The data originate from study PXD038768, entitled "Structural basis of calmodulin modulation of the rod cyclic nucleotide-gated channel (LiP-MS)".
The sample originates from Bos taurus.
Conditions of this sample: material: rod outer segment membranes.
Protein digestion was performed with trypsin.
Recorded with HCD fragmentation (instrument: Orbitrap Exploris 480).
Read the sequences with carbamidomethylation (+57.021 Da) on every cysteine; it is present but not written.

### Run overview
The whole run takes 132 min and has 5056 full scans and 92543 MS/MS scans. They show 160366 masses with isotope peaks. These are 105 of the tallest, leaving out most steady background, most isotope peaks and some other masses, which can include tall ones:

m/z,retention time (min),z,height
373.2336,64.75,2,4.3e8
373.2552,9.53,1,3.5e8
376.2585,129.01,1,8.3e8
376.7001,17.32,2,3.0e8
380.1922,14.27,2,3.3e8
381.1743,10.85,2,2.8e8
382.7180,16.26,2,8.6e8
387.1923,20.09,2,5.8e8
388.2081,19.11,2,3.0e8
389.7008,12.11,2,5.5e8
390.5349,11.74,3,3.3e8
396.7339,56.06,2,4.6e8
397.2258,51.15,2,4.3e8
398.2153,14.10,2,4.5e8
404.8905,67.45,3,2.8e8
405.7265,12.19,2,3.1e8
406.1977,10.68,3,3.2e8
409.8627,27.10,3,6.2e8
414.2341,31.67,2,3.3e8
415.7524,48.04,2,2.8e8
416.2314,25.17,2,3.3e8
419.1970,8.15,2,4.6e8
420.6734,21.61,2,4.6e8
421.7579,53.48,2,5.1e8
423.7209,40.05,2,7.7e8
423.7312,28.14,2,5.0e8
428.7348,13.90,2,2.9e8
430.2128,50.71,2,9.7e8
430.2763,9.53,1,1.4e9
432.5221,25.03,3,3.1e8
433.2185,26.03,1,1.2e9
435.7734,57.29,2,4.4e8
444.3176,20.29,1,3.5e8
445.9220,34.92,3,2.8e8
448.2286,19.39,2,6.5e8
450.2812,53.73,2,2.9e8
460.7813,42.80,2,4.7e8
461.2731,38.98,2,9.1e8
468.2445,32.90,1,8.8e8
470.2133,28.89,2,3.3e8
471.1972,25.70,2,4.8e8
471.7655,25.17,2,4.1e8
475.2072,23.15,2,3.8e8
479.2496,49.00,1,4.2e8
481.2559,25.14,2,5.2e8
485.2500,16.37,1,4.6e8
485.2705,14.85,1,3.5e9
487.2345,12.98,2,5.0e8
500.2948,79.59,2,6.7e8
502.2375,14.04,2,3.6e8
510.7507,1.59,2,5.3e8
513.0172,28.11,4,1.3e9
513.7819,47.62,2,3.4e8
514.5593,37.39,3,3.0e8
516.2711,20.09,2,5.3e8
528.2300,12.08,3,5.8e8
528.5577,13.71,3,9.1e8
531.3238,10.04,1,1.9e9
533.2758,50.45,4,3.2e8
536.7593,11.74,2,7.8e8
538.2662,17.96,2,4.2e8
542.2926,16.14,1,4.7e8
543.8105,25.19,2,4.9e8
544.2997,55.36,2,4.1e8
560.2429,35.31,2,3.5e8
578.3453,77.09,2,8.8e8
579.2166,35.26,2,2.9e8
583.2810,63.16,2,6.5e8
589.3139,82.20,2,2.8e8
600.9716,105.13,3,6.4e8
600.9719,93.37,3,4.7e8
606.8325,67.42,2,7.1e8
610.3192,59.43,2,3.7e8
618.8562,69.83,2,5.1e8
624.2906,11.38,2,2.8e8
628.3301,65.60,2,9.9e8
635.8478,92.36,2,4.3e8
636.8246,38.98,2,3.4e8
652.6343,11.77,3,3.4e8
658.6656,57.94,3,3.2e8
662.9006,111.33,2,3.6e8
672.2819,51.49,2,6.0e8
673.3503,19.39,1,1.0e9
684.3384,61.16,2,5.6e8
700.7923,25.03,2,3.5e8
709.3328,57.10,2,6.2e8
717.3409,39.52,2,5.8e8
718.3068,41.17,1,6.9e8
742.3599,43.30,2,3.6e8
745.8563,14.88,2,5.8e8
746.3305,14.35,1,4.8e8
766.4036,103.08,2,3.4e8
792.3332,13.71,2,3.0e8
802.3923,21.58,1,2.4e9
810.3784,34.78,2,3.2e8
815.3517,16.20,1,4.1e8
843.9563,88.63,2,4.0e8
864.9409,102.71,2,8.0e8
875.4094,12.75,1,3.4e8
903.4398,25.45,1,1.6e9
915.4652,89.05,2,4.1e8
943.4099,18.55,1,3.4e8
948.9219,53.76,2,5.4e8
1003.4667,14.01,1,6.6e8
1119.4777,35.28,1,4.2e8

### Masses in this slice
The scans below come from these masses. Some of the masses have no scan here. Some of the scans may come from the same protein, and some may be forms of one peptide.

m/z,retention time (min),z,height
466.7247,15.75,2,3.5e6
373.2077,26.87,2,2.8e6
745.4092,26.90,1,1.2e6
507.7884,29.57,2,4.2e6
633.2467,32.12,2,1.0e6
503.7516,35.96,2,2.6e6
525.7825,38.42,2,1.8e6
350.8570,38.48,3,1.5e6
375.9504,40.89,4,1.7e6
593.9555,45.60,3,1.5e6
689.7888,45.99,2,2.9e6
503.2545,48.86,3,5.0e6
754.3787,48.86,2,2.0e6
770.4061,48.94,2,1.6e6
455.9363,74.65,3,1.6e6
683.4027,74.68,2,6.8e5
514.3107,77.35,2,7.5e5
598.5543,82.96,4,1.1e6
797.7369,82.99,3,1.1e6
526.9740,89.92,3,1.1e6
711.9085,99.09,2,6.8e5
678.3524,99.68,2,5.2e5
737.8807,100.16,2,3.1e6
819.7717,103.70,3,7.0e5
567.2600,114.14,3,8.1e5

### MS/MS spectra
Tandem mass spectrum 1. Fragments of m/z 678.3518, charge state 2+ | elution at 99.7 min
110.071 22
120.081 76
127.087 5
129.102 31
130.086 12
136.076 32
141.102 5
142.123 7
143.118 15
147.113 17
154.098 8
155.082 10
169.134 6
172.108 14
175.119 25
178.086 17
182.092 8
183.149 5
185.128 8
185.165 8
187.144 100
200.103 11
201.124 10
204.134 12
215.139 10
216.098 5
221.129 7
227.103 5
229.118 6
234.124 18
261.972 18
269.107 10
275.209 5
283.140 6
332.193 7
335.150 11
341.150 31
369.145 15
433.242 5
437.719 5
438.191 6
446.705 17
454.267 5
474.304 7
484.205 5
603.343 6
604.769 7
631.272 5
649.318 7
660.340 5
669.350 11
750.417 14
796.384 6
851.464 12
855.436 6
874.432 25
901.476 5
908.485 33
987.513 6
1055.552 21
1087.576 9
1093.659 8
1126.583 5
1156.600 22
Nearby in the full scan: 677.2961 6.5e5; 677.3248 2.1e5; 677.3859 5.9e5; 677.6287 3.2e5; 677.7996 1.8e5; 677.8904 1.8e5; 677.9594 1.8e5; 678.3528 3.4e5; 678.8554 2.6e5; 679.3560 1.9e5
Plausible peptides:
1. QATFGTFESLVR (prob. 99%)
Matched peaks:
| m/z | ion |
|---|---|
| 175.119 | y1 |
| 474.304 | y4 |
| 603.343 | y5 |
| 750.417 | y6 |
| 851.464 | y7 |
| 908.485 | y8 |
| 1055.552 | y9 |
| 1156.600 | y10 |
| 200.103 | b2 |
| 182.092 | b2-H2O |
| 283.140 | b3-H2O |
| 172.108 | a2 |
| 669.350 | precursor-H2O^2 |
| 120.081 | immonium F |

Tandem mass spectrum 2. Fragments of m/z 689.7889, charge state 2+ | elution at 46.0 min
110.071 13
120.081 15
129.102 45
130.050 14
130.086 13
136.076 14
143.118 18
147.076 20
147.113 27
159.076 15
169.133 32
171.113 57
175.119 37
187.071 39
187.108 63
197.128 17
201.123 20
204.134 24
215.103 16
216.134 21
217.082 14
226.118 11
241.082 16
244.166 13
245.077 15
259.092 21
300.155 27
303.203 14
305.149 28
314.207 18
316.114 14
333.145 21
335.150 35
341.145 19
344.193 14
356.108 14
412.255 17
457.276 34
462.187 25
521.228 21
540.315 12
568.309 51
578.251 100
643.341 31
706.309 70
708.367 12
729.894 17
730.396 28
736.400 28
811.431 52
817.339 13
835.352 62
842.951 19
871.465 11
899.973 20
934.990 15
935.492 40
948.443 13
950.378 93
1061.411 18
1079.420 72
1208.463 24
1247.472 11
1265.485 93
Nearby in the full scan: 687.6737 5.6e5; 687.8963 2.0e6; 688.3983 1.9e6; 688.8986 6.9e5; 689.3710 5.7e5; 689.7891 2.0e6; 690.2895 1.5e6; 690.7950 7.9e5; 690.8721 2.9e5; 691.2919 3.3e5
Plausible peptides:
1. LGEEDEQGWCR (prob. 99%)
Matched peaks:
| m/z | ion |
|---|---|
| 175.119 | y1 |
| 335.150 | y2 |
| 521.228 | y3 |
| 578.251 | y4 |
| 706.309 | y5 |
| 835.352 | y6 |
| 950.378 | y7 |
| 1079.420 | y8 |
| 1208.463 | y9 |
| 1265.485 | y10 |
| 171.113 | b2 |
| 300.155 | b3 |
| 817.339 | y6-H2O |
| 1061.411 | y8-H2O |
| 1247.472 | y10-H2O |
| 143.118 | a2 |
| 159.076 | internal-GE-CO |
| 187.071 | internal-GE |
| 217.082 | internal-ED-CO |
| 241.082 | internal-EE-H2O |
| 245.077 | internal-ED |
| 259.092 | internal-EE |
| 316.114 | internal-GEE |

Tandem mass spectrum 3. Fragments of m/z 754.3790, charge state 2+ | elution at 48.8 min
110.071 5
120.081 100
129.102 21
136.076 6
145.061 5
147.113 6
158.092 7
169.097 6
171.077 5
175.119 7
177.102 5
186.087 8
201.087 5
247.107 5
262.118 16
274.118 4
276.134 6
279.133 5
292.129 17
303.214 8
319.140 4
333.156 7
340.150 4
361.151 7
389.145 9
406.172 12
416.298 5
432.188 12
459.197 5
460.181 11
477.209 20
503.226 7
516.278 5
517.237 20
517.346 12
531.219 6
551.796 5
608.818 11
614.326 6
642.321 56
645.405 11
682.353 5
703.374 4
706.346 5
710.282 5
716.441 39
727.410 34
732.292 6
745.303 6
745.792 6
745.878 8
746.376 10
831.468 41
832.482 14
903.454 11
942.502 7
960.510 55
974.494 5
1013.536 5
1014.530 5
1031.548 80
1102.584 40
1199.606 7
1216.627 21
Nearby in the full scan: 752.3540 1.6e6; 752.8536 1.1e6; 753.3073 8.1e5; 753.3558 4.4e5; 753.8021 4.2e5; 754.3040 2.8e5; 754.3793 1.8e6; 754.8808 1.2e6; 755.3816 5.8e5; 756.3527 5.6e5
Plausible peptides:
1. SGFNAAEDAQTLRK (prob. 99%)
Matched peaks:
| m/z | ion |
|---|---|
| 147.113 | y1 |
| 303.214 | y2 |
| 416.298 | y3 |
| 517.346 | y4 |
| 645.405 | y5 |
| 716.441 | y6 |
| 831.468 | y7 |
| 960.510 | y8 |
| 1031.548 | y9 |
| 516.278 | y9^2 |
| 1102.584 | y10 |
| 551.796 | y10^2 |
| 1216.627 | y11 |
| 608.818 | y11^2 |
| 682.353 | y12^2 |
| 145.061 | b2 |
| 292.129 | b3 |
| 406.172 | b4 |
| 477.209 | b5 |
| 129.102 | y1-H2O |
| 942.502 | y8-H2O |
| 1013.536 | y9-H2O |
| 1014.530 | y9-NH3 |
| 1199.606 | y11-NH3 |
| 274.118 | b3-H2O |
| 389.145 | b4-NH3 |
| 459.197 | b5-H2O |
| 460.181 | b5-NH3 |
| 531.219 | b6-NH3 |
| 158.092 | internal-NA-CO |
| 186.087 | internal-NA |
| 201.087 | internal-AE |
| 262.118 | internal-FN |
| 319.140 | internal-GFN |
| 333.156 | internal-FNA |
| 120.081 | immonium F |

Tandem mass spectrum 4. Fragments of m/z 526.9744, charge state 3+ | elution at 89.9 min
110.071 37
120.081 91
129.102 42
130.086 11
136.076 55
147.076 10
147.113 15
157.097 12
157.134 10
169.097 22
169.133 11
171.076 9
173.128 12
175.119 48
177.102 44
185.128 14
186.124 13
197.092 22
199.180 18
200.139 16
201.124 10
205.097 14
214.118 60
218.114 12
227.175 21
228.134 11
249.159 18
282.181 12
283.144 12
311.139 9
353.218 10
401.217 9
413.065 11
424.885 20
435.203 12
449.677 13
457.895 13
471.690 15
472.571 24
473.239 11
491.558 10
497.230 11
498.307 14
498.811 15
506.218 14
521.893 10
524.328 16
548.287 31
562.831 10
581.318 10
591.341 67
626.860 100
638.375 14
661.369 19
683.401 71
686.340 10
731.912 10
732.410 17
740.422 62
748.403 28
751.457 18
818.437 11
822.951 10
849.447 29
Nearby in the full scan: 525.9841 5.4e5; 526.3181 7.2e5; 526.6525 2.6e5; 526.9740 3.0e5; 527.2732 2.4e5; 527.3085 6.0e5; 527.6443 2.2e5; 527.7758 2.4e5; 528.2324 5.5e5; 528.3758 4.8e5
Plausible peptides:
1. VNLAGENILNPLRR (prob. 99%)
Matched peaks:
| m/z | ion |
|---|---|
| 175.119 | y1 |
| 498.307 | y8^2 |
| 562.831 | y9^2 |
| 591.341 | y10^2 |
| 626.860 | y11^2 |
| 683.401 | y12^2 |
| 740.422 | y13^2 |
| 214.118 | b2 |
| 524.328 | y4-NH3 |
| 638.375 | y5-NH3 |
| 751.457 | y6-NH3 |
| 731.912 | y13-NH3^2 |
| 197.092 | b2-NH3 |
| 186.124 | a2 |
| 498.811 | y8^2 isotope |
| 732.410 | y13-NH3^2 isotope |

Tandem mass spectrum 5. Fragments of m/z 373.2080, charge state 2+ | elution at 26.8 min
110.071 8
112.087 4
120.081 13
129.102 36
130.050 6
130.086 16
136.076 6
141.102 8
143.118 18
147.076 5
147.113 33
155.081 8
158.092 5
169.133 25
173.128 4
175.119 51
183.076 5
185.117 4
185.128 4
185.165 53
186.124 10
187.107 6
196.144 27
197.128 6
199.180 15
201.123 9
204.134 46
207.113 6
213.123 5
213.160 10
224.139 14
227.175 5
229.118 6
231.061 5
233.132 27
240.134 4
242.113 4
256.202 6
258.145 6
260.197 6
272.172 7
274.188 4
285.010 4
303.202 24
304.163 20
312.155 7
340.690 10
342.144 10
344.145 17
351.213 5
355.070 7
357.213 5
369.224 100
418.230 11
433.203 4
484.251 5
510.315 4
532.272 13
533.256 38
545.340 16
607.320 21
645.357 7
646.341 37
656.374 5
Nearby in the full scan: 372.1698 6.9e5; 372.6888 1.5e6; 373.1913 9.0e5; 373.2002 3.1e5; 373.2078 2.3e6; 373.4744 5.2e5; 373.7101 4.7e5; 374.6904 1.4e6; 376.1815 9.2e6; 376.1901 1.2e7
Plausible peptides:
1. VLDDVGK (prob. 99%)
Matched peaks:
| m/z | ion |
|---|---|
| 147.113 | y1 |
| 204.134 | y2 |
| 303.202 | y3 |
| 418.230 | y4 |
| 533.256 | y5 |
| 646.341 | y6 |
| 213.160 | b2 |
| 129.102 | y1-H2O |
| 130.086 | y1-NH3 |
| 186.124 | y2-H2O |
| 187.107 | y2-NH3 |
| 185.165 | a2 |
| 344.145 | internal-LDD |

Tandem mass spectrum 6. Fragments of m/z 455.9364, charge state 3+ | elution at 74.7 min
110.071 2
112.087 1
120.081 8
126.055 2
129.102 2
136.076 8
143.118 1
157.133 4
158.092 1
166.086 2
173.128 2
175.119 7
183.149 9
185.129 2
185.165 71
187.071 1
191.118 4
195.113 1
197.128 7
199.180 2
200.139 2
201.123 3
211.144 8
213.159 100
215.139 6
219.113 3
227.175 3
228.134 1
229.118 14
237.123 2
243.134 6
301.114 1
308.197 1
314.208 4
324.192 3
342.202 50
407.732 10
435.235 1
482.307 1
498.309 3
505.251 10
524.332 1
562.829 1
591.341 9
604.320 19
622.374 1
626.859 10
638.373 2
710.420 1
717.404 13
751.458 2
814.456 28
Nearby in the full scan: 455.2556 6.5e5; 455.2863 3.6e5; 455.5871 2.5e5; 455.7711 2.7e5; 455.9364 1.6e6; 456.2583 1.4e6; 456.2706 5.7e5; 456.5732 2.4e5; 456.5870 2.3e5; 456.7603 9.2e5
Relative to scan 4, this peptide measures about 213.11 Da lighter. Shared peaks include scan 4's y1, y8^2, y9^2, y10^2 and y11^2.
Plausible peptides:
1. LAGENILNPLRR (prob. 90%)
Matched peaks:
| m/z | ion |
|---|---|
| 175.119 | y1 |
| 498.309 | y8^2 |
| 562.829 | y9^2 |
| 591.341 | y10^2 |
| 626.859 | y11^2 |
| 185.129 | b2 |
| 158.092 | y1-NH3 |
| 524.332 | y4-NH3 |
| 638.373 | y5-NH3 |
| 751.458 | y6-NH3 |
| 157.133 | a2 |
| 112.087 | immonium R-NH3 |

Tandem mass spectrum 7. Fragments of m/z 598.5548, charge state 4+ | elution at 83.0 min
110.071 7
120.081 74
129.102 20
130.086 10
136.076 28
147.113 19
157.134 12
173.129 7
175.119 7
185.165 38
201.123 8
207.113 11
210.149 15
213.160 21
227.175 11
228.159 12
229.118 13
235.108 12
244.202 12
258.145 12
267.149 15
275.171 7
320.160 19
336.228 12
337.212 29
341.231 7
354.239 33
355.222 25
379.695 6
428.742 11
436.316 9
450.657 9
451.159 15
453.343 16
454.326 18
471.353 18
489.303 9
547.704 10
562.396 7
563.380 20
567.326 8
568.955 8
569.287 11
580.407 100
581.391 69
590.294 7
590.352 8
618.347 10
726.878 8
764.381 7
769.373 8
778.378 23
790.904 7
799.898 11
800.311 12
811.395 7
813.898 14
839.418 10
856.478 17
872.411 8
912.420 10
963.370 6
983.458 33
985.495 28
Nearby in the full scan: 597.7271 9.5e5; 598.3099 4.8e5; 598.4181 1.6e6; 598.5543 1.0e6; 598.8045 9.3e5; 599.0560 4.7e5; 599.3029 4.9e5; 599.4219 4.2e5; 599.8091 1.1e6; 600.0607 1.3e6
Plausible peptides:
1. ALRPEEDGAFRPSEAFETLQK (prob. 99%)
Matched peaks:
| m/z | ion |
|---|---|
| 147.113 | y1 |
| 275.171 | y2 |
| 489.303 | y4 |
| 618.347 | y5 |
| 726.878 | y12^2 |
| 790.904 | y14^2 |
| 341.231 | b3 |
| 567.326 | b5 |
| 811.395 | b7 |
| 778.378 | b14^2 |
| 813.898 | b15^2 |
| 129.102 | y1-H2O |
| 130.086 | y1-NH3 |
| 258.145 | y2-NH3 |
| 839.418 | y15-H2O^2 |
| 769.373 | b14-H2O^2 |
| 157.134 | a2 |
| 120.081 | immonium F |

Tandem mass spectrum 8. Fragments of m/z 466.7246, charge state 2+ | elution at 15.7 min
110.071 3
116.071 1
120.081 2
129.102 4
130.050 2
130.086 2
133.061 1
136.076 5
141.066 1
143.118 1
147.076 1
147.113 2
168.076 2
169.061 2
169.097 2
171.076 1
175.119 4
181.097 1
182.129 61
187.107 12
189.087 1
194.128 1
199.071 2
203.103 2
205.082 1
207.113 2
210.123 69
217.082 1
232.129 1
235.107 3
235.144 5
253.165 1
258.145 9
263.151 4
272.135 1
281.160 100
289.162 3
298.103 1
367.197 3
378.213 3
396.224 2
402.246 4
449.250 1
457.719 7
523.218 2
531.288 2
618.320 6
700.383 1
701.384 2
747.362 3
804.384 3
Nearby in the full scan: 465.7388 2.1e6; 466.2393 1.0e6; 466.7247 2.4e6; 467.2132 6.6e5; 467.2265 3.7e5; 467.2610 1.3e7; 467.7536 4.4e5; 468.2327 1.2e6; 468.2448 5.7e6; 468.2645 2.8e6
Plausible peptides:
1. QGESEINR (prob. 90%)
Matched peaks:
| m/z | ion |
|---|---|
| 175.119 | y1 |
| 289.162 | y2 |
| 402.246 | y3 |
| 531.288 | y4 |
| 618.320 | y5 |
| 747.362 | y6 |
| 804.384 | y7 |
| 272.135 | y2-NH3 |
| 168.076 | b2-H2O |
| 169.061 | b2-NH3 |
| 298.103 | b3-NH3 |
| 457.719 | precursor-H2O^2 |

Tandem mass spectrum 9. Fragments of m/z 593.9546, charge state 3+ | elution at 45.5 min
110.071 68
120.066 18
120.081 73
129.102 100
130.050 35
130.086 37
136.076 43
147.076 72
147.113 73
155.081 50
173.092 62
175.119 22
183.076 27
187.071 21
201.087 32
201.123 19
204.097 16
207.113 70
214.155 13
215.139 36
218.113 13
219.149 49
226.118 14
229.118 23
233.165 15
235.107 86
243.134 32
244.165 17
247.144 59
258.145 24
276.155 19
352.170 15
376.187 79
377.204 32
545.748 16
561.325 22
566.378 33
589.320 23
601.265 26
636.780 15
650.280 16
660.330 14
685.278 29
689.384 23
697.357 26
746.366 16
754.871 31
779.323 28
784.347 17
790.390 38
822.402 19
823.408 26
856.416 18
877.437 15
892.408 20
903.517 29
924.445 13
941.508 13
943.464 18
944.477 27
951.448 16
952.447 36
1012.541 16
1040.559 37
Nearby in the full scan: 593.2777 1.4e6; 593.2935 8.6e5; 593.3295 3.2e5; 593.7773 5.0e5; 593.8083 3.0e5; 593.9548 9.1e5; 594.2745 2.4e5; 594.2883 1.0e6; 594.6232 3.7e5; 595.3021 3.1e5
Plausible peptides:
1. EAADSEHHTLQALTEK (prob. 99%)
Matched peaks:
| m/z | ion |
|---|---|
| 147.113 | y1 |
| 276.155 | y2 |
| 377.204 | y3 |
| 561.325 | y5 |
| 689.384 | y6 |
| 903.517 | y8 |
| 589.320 | y10^2 |
| 697.357 | y12^2 |
| 754.871 | y13^2 |
| 790.390 | y14^2 |
| 201.087 | b2 |
| 129.102 | y1-H2O |
| 130.086 | y1-NH3 |
| 258.145 | y2-H2O |
| 183.076 | b2-H2O |
| 601.265 | b11-H2O^2 |
| 636.780 | b12-H2O^2 |
| 173.092 | a2 |
| 110.071 | immonium H |

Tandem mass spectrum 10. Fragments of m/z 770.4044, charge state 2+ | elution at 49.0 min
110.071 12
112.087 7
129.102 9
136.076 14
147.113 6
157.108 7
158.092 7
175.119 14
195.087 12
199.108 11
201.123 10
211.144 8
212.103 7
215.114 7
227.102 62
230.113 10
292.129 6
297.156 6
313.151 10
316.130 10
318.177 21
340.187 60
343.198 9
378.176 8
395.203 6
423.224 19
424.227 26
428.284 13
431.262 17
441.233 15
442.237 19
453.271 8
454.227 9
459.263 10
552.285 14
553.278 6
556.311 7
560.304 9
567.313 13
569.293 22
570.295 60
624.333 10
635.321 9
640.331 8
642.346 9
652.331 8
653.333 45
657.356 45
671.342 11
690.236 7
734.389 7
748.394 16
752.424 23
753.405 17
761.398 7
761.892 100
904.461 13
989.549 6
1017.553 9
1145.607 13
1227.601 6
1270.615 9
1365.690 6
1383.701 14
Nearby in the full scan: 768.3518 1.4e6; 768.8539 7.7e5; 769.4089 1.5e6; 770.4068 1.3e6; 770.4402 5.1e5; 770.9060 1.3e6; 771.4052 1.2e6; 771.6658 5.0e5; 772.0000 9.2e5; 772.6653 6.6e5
Plausible peptides:
1. RINQTYQLQYGR (prob. 99%)
Matched peaks:
| m/z | ion |
|---|---|
| 175.119 | y1 |
| 395.203 | y3 |
| 1270.615 | y10 |
| 1383.701 | y11 |
| 904.461 | b7 |
| 1017.553 | b8 |
| 1145.607 | b9 |
| 1365.690 | b11 |
| 157.108 | y1-H2O |
| 158.092 | y1-NH3 |
| 215.114 | y2-NH3 |
| 378.176 | y3-NH3 |
| 989.549 | a8 |
| 761.398 | precursor-H2O^2 |
| 761.892 | precursor-NH3^2 |
| 112.087 | immonium R-NH3 |
| 136.076 | immonium Y |

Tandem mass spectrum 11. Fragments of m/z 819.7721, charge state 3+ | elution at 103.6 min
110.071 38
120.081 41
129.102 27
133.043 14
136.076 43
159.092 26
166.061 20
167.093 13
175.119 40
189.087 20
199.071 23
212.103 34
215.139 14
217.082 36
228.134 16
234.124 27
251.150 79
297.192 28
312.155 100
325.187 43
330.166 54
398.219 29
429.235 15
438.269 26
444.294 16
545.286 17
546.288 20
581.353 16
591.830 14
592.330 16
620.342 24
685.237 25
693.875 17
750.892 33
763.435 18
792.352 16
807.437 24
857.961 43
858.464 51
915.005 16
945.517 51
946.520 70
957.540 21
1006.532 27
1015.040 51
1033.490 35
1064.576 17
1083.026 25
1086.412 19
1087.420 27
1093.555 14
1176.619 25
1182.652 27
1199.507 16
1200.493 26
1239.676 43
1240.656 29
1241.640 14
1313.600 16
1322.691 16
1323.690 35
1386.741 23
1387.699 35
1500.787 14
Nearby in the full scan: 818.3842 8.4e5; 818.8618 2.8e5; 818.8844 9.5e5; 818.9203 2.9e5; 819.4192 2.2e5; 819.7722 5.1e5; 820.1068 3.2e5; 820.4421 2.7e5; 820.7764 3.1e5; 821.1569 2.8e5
Plausible peptides:
1. DTLVSNLTLNFGPQHPAAHGVLR (prob. 99%)
Matched peaks:
| m/z | ion |
|---|---|
| 175.119 | y1 |
| 444.294 | y4 |
| 581.353 | y5 |
| 1182.652 | y11 |
| 591.830 | y11^2 |
| 1239.676 | y12 |
| 620.342 | y12^2 |
| 1386.741 | y13 |
| 693.875 | y13^2 |
| 750.892 | y14^2 |
| 807.437 | y15^2 |
| 857.961 | y16^2 |
| 1015.040 | y19^2 |
| 1064.576 | y20^2 |
| 217.082 | b2 |
| 330.166 | b3 |
| 429.235 | b4 |
| 1500.787 | b14 |
| 1006.532 | y19-NH3^2 |
| 199.071 | b2-H2O |
| 312.155 | b3-H2O |
| 189.087 | a2 |
| 215.139 | internal-TL |
| 228.134 | internal-NL |
| 110.071 | immonium H |
| 120.081 | immonium F |
| 592.330 | y11^2 isotope |
| 858.464 | y16^2 isotope |

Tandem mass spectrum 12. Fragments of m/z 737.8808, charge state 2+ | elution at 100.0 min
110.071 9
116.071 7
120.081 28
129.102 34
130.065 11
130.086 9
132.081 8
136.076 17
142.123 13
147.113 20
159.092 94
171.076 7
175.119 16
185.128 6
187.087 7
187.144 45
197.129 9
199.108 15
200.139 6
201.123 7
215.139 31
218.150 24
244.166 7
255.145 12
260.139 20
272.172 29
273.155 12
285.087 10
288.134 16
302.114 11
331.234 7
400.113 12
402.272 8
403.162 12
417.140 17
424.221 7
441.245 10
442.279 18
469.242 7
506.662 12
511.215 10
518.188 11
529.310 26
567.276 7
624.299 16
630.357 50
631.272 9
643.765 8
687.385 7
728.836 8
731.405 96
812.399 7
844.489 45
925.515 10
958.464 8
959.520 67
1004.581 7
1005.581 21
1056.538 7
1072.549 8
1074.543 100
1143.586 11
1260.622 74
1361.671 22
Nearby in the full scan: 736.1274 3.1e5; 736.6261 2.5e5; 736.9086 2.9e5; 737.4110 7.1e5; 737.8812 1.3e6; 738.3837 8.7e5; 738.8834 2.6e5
Plausible peptides:
1. ITWDDLTTSGLPR (prob. 99%)
Matched peaks:
| m/z | ion |
|---|---|
| 175.119 | y1 |
| 272.172 | y2 |
| 442.279 | y4 |
| 529.310 | y5 |
| 630.357 | y6 |
| 731.405 | y7 |
| 844.489 | y8 |
| 959.520 | y9 |
| 1074.543 | y10 |
| 1260.622 | y11 |
| 1361.671 | y12 |
| 215.139 | b2 |
| 631.272 | b5 |
| 255.145 | y2-NH3 |
| 1056.538 | y10-H2O |
| 197.129 | b2-H2O |
| 187.144 | a2 |
| 260.139 | internal-TW-CO |
| 288.134 | internal-TW |
| 302.114 | internal-WD |
| 403.162 | internal-TWD |
| 417.140 | internal-WDD |
| 518.188 | internal-TWDD |
| 159.092 | immonium W |

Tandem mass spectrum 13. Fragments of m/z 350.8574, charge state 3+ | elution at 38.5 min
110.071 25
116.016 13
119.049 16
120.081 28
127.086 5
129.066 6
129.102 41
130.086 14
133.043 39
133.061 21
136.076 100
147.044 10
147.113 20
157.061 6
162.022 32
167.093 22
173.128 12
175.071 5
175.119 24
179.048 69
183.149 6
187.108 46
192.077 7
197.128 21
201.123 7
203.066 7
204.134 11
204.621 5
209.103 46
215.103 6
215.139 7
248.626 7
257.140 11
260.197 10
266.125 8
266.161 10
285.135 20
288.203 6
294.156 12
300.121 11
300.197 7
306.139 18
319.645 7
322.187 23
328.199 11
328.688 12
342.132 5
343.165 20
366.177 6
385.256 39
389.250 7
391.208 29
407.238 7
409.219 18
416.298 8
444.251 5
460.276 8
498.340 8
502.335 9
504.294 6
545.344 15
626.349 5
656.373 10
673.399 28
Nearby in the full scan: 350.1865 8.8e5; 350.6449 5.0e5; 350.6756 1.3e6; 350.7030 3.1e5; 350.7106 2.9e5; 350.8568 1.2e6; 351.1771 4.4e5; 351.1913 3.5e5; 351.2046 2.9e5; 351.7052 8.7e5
Plausible peptides:
1. YDVQELRK (prob. 90%)
Matched peaks:
| m/z | ion |
|---|---|
| 147.113 | y1 |
| 416.298 | y3 |
| 545.344 | y4 |
| 673.399 | y5 |
| 444.251 | y7^2 |
| 129.102 | y1-H2O |
| 130.086 | y1-NH3 |
| 656.373 | y5-NH3 |
| 328.199 | y5-H2O^2 |
| 328.688 | y5-NH3^2 |
| 136.076 | immonium Y |

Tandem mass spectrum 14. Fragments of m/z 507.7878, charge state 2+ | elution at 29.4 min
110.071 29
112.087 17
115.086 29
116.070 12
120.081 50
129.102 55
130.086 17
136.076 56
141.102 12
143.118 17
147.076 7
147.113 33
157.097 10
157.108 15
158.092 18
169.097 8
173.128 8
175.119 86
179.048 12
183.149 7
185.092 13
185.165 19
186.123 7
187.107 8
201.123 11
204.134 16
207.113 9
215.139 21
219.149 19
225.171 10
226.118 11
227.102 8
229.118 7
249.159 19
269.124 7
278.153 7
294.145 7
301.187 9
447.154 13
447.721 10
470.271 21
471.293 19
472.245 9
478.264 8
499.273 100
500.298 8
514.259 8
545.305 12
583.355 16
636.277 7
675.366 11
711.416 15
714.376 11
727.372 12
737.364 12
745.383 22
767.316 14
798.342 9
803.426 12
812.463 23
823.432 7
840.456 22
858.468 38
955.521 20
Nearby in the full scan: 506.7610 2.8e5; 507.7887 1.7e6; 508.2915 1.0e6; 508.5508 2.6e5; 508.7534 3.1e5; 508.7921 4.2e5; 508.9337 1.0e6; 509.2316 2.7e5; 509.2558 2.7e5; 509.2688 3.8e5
Plausible peptides:
1. RLAELQER (prob. 99%)
Matched peaks:
| m/z | ion |
|---|---|
| 175.119 | y1 |
| 545.305 | y4 |
| 745.383 | y6 |
| 858.468 | y7 |
| 470.271 | b4 |
| 583.355 | b5 |
| 711.416 | b6 |
| 840.456 | b7 |
| 157.108 | y1-H2O |
| 158.092 | y1-NH3 |
| 727.372 | y6-H2O |
| 823.432 | b7-NH3 |
| 812.463 | a7 |
| 499.273 | precursor-NH3^2 |
| 112.087 | immonium R-NH3 |

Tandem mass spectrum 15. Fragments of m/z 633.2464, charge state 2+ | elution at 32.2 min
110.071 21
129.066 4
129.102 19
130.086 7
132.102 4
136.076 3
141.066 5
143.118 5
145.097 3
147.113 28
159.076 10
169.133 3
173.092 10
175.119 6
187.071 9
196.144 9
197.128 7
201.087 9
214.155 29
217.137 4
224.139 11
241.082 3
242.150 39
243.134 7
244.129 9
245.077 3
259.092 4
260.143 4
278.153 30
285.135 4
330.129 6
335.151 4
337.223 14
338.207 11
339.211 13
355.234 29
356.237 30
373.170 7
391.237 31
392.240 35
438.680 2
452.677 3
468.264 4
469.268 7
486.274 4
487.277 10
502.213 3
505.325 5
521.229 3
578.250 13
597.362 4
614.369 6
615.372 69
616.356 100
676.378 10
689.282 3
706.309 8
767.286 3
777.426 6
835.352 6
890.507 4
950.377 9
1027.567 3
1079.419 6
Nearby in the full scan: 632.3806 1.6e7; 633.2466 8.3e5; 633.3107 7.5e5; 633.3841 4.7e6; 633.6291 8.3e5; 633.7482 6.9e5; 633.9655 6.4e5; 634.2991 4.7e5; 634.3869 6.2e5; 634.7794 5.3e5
Relative to scan 2, this peptide measures about 113.09 Da lighter. The peaks in common include scan 2's y1, y2, y3, y4, y5, y6, y7 and y8. Shifted by that mass: scan 2's b3 to 187.071 (b2 here).
Plausible peptides:
1. GEEDEQGWCR (prob. 90%)
Matched peaks:
| m/z | ion |
|---|---|
| 175.119 | y1 |
| 335.151 | y2 |
| 521.229 | y3 |
| 578.250 | y4 |
| 706.309 | y5 |
| 835.352 | y6 |
| 950.377 | y7 |
| 1079.419 | y8 |
| 187.071 | b2 |
| 689.282 | y5-NH3 |
| 159.076 | a2 |

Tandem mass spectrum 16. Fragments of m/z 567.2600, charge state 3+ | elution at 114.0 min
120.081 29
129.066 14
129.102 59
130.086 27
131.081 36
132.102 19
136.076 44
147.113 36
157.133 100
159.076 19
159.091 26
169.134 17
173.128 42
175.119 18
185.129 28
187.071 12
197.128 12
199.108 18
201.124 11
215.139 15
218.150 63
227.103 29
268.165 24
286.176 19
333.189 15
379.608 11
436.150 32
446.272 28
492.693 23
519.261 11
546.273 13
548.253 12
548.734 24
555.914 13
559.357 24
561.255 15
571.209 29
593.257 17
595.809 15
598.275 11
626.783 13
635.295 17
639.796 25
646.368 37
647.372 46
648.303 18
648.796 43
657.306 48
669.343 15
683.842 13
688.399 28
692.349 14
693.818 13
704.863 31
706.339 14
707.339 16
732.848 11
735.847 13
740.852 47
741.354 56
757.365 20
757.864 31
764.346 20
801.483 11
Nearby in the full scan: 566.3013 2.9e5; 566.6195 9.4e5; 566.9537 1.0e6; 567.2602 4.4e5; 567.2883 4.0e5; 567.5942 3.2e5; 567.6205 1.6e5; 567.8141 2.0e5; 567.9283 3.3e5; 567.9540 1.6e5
Plausible peptides:
1. GAGTDEGCLIEILASR with a potassium ion in place of a proton (+37.956 Da) (unlocalised) (prob. 40%)
Matched peaks:
| m/z | ion |
|---|---|
| 175.119 | y1 |
| 333.189 | y3 |
| 446.272 | y4 |
| 559.357 | y5 |
| 688.399 | y6 |
| 801.483 | y7 |
| 548.253 | y15^3 |
| 129.066 | b2 |
| 561.255 | precursor-H2O^3 |

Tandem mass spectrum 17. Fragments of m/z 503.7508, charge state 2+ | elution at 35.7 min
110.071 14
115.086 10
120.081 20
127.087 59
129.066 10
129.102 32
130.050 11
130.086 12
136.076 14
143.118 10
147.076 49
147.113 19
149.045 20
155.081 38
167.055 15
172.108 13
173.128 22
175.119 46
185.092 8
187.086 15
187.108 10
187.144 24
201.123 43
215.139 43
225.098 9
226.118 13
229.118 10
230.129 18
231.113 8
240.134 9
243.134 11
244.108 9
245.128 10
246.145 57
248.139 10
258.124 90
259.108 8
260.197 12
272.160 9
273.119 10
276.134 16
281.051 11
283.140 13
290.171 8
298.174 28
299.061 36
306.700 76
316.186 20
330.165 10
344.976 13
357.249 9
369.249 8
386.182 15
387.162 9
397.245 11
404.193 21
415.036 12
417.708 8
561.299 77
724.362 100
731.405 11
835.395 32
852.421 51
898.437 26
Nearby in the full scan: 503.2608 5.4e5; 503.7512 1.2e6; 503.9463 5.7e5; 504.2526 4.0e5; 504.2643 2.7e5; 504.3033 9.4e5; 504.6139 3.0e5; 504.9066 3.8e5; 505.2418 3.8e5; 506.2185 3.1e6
Plausible peptides:
1. GPQYGSLER (prob. 65%)
Matched peaks:
| m/z | ion |
|---|---|
| 175.119 | y1 |
| 561.299 | y5 |
| 724.362 | y6 |
| 852.421 | y7 |
| 155.081 | b2 |
| 283.140 | b3 |
| 835.395 | y7-NH3 |
| 417.708 | y7-H2O^2 |
| 127.087 | a2 |
| 330.165 | internal-SLE |
| 136.076 | immonium Y |

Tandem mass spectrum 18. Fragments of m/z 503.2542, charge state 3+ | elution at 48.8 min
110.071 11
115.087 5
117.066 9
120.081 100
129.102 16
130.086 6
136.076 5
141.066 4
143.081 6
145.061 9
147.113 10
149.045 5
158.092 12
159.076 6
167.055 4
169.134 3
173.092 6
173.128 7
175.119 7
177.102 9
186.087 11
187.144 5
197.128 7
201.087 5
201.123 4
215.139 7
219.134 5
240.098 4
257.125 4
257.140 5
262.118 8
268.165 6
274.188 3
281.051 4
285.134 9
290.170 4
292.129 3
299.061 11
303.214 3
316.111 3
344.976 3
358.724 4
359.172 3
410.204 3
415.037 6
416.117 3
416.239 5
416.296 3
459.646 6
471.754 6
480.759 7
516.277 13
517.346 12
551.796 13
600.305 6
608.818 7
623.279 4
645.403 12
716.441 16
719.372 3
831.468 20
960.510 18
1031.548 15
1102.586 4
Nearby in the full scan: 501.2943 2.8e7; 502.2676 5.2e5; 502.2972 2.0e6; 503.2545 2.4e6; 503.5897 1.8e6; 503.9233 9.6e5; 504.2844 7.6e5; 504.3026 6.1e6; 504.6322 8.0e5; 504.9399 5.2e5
The same neutral mass as scan 3, at another charge and at about the same time. The peaks in common include scan 3's y6, y7, y8, y9, y9^2, y10, y10^2 and y11^2.
Plausible peptides:
1. SGFNAAEDAQTLRK (prob. 99%)
Matched peaks:
| m/z | ion |
|---|---|
| 147.113 | y1 |
| 303.214 | y2 |
| 416.296 | y3 |
| 517.346 | y4 |
| 645.403 | y5 |
| 716.441 | y6 |
| 358.724 | y6^2 |
| 831.468 | y7 |
| 416.239 | y7^2 |
| 960.510 | y8 |
| 480.759 | y8^2 |
| 1031.548 | y9 |
| 516.277 | y9^2 |
| 1102.586 | y10 |
| 551.796 | y10^2 |
| 608.818 | y11^2 |
| 145.061 | b2 |
| 292.129 | b3 |
| 129.102 | y1-H2O |
| 130.086 | y1-NH3 |
| 471.754 | y8-H2O^2 |
| 600.305 | y11-NH3^2 |
| 117.066 | a2 |
| 115.087 | internal-AA-CO |
| 143.081 | internal-AA |
| 158.092 | internal-NA-CO |
| 173.092 | internal-AE-CO |
| 186.087 | internal-NA |
| 187.144 | internal-TL-CO |
| 197.128 | internal-TL-H2O |
| 201.087 | internal-AE |
| 215.139 | internal-TL |
| 257.125 | internal-NAA |
| 262.118 | internal-FN |
| 316.111 | internal-AED |
| 120.081 | immonium F |

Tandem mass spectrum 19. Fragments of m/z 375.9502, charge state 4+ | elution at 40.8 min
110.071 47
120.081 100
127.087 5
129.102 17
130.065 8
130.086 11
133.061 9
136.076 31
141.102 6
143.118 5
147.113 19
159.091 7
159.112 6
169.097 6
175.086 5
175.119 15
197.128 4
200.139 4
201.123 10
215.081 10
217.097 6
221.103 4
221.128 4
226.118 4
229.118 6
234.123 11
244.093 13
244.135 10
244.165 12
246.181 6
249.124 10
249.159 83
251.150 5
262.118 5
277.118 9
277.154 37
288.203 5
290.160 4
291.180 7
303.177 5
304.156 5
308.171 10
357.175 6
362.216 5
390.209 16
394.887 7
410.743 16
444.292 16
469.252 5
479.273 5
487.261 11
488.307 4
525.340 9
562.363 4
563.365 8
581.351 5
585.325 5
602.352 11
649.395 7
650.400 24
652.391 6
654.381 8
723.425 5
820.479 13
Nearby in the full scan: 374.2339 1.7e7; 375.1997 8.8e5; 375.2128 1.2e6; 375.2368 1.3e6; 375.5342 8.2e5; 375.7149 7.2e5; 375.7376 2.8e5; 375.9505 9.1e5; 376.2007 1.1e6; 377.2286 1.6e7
Relative to scan 11, this peptide measures about 956.52 Da lighter. The peaks in common include that scan's y1, y4 and y5.
Plausible peptides:
1. NFGPQHPAAHGVLR (prob. 99%)
Matched peaks:
| m/z | ion |
|---|---|
| 175.119 | y1 |
| 288.203 | y2 |
| 444.292 | y4 |
| 581.351 | y5 |
| 291.180 | y5^2 |
| 652.391 | y6 |
| 723.425 | y7 |
| 362.216 | y7^2 |
| 820.479 | y8 |
| 410.743 | y8^2 |
| 479.273 | y9^2 |
| 394.887 | y11^3 |
| 262.118 | b2 |
| 234.123 | a2 |
| 110.071 | immonium H |
| 120.081 | immonium F |

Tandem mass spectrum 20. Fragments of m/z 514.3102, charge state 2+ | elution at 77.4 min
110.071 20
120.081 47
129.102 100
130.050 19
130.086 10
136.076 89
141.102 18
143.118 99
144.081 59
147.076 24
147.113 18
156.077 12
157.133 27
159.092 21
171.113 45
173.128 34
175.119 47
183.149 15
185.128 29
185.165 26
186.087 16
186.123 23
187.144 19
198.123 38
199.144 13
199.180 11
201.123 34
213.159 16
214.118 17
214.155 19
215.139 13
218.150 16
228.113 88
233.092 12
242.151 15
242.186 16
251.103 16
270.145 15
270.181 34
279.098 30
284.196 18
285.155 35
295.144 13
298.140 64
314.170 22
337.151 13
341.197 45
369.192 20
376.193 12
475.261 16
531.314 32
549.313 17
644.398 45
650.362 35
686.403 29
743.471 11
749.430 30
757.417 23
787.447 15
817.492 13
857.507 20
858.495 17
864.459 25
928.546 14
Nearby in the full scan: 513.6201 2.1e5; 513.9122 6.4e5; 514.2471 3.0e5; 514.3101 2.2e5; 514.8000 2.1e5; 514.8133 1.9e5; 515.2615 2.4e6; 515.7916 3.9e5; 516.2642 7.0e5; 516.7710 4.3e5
Plausible peptides:
1. VANVIAEIAK (prob. 99%)
Matched peaks:
| m/z | ion |
|---|---|
| 147.113 | y1 |
| 218.150 | y2 |
| 531.314 | y5 |
| 644.398 | y6 |
| 743.471 | y7 |
| 857.507 | y8 |
| 928.546 | y9 |
| 171.113 | b2 |
| 285.155 | b3 |
| 129.102 | y1-H2O |
| 130.086 | y1-NH3 |
| 201.123 | y2-NH3 |
| 143.118 | a2 |
| 284.196 | internal-VIA |
| 314.170 | internal-IAE |

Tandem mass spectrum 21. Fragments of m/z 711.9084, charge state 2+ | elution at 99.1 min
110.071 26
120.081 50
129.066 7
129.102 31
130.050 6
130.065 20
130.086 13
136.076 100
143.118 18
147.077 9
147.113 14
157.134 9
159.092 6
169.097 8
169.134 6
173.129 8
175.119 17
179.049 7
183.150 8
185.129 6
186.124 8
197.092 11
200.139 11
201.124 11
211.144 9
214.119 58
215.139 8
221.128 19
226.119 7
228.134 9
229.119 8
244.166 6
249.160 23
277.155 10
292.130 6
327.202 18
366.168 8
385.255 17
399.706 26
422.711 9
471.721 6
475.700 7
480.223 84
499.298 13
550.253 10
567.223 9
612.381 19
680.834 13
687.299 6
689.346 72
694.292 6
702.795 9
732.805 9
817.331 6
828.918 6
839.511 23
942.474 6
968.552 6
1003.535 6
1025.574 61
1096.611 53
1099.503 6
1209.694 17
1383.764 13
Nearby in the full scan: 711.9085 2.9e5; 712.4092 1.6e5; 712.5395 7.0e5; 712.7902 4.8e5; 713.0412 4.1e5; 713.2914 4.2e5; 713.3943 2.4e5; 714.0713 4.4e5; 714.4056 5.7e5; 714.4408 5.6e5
Plausible peptides:
1. VNLAGENILNPLR (prob. 99%)
Matched peaks:
| m/z | ion |
|---|---|
| 175.119 | y1 |
| 385.255 | y3 |
| 499.298 | y4 |
| 612.381 | y5 |
| 839.511 | y7 |
| 968.552 | y8 |
| 1025.574 | y9 |
| 1096.611 | y10 |
| 1209.694 | y11 |
| 214.119 | b2 |
| 327.202 | b3 |
| 197.092 | b2-NH3 |
| 186.124 | a2 |

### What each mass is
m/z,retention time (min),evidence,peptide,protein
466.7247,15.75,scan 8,QGESEINR,CKAP4
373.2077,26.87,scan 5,VLDDVGK,PACSIN1
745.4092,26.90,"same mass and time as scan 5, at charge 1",VLDDVGK,PACSIN1
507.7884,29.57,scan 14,RLAELQER,CKAP4
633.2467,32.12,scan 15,GEEDEQGWCR,PACSIN1
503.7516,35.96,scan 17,GPQYGSLER (uncertain),"PACSIN1, if the peptide is right"
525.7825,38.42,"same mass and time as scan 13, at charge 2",YDVQELRK,ANXA4
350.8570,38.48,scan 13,YDVQELRK,ANXA4
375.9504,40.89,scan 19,NFGPQHPAAHGVLR,NDUFS2
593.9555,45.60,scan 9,EAADSEHHTLQALTEK,CKAP4
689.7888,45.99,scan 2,LGEEDEQGWCR,PACSIN1
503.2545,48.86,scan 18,SGFNAAEDAQTLRK,ANXA4
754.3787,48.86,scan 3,SGFNAAEDAQTLRK,ANXA4
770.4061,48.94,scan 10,RINQTYQLQYGR,ANXA4
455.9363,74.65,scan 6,LAGENILNPLRR,SDR39U1
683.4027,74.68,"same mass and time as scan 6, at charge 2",LAGENILNPLRR,SDR39U1
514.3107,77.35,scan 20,VANVIAEIAK,RAP1GDS1
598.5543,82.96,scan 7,ALRPEEDGAFRPSEAFETLQK,CKAP4
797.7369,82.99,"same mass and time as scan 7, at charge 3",ALRPEEDGAFRPSEAFETLQK,CKAP4
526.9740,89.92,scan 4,VNLAGENILNPLRR,SDR39U1
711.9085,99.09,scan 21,VNLAGENILNPLR,SDR39U1
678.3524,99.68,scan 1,QATFGTFESLVR,CKAP4
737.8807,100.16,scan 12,ITWDDLTTSGLPR,SDR39U1
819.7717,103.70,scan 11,DTLVSNLTLNFGPQHPAAHGVLR,NDUFS2
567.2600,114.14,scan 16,"GAGTDEGCLIEILASR and a potassium ion in place of a proton (+37.956 Da), position not fixed by the fragments (only a guess)","ANXA4, if the peptide is right"

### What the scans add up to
- Scans 1, 7, 8, 9 and 14: 5 peptides of Cytoskeleton associated protein 4 (CKAP4, F1ME65). These scans cover residues 156-167, 182-189, 330-345, 374-394 and 437-444 of its 589 residues.
- Scans 2, 5 and 15: 3 peptides of Protein kinase C and casein kinase substrate in neurons protein 1 (PACSIN1, A7MBI0). These scans cover residues 212-218 and 415-425 of its 444 residues. Scan 17 may belong here too.
- Scans 3, 10, 13 and 18: 3 peptides of Annexin A4 (ANXA4, P13214). These scans cover residues 12-25, 90-97 and 123-134 of its 319 residues. Scan 16 may belong here too.
- Scans 4, 6, 12 and 21: 4 peptides of Epimerase family protein SDR39U1 (SDR39U1, Q17QH8). These scans cover residues 39-51 and 56-69 of its 294 residues.
- Scans 11 and 19: 2 peptides of NADH dehydrogenase [ubiquinone] iron-sulfur protein 2, mitochondrial (NDUFS2, P17694). These scans cover residues 74-96 of its 463 residues.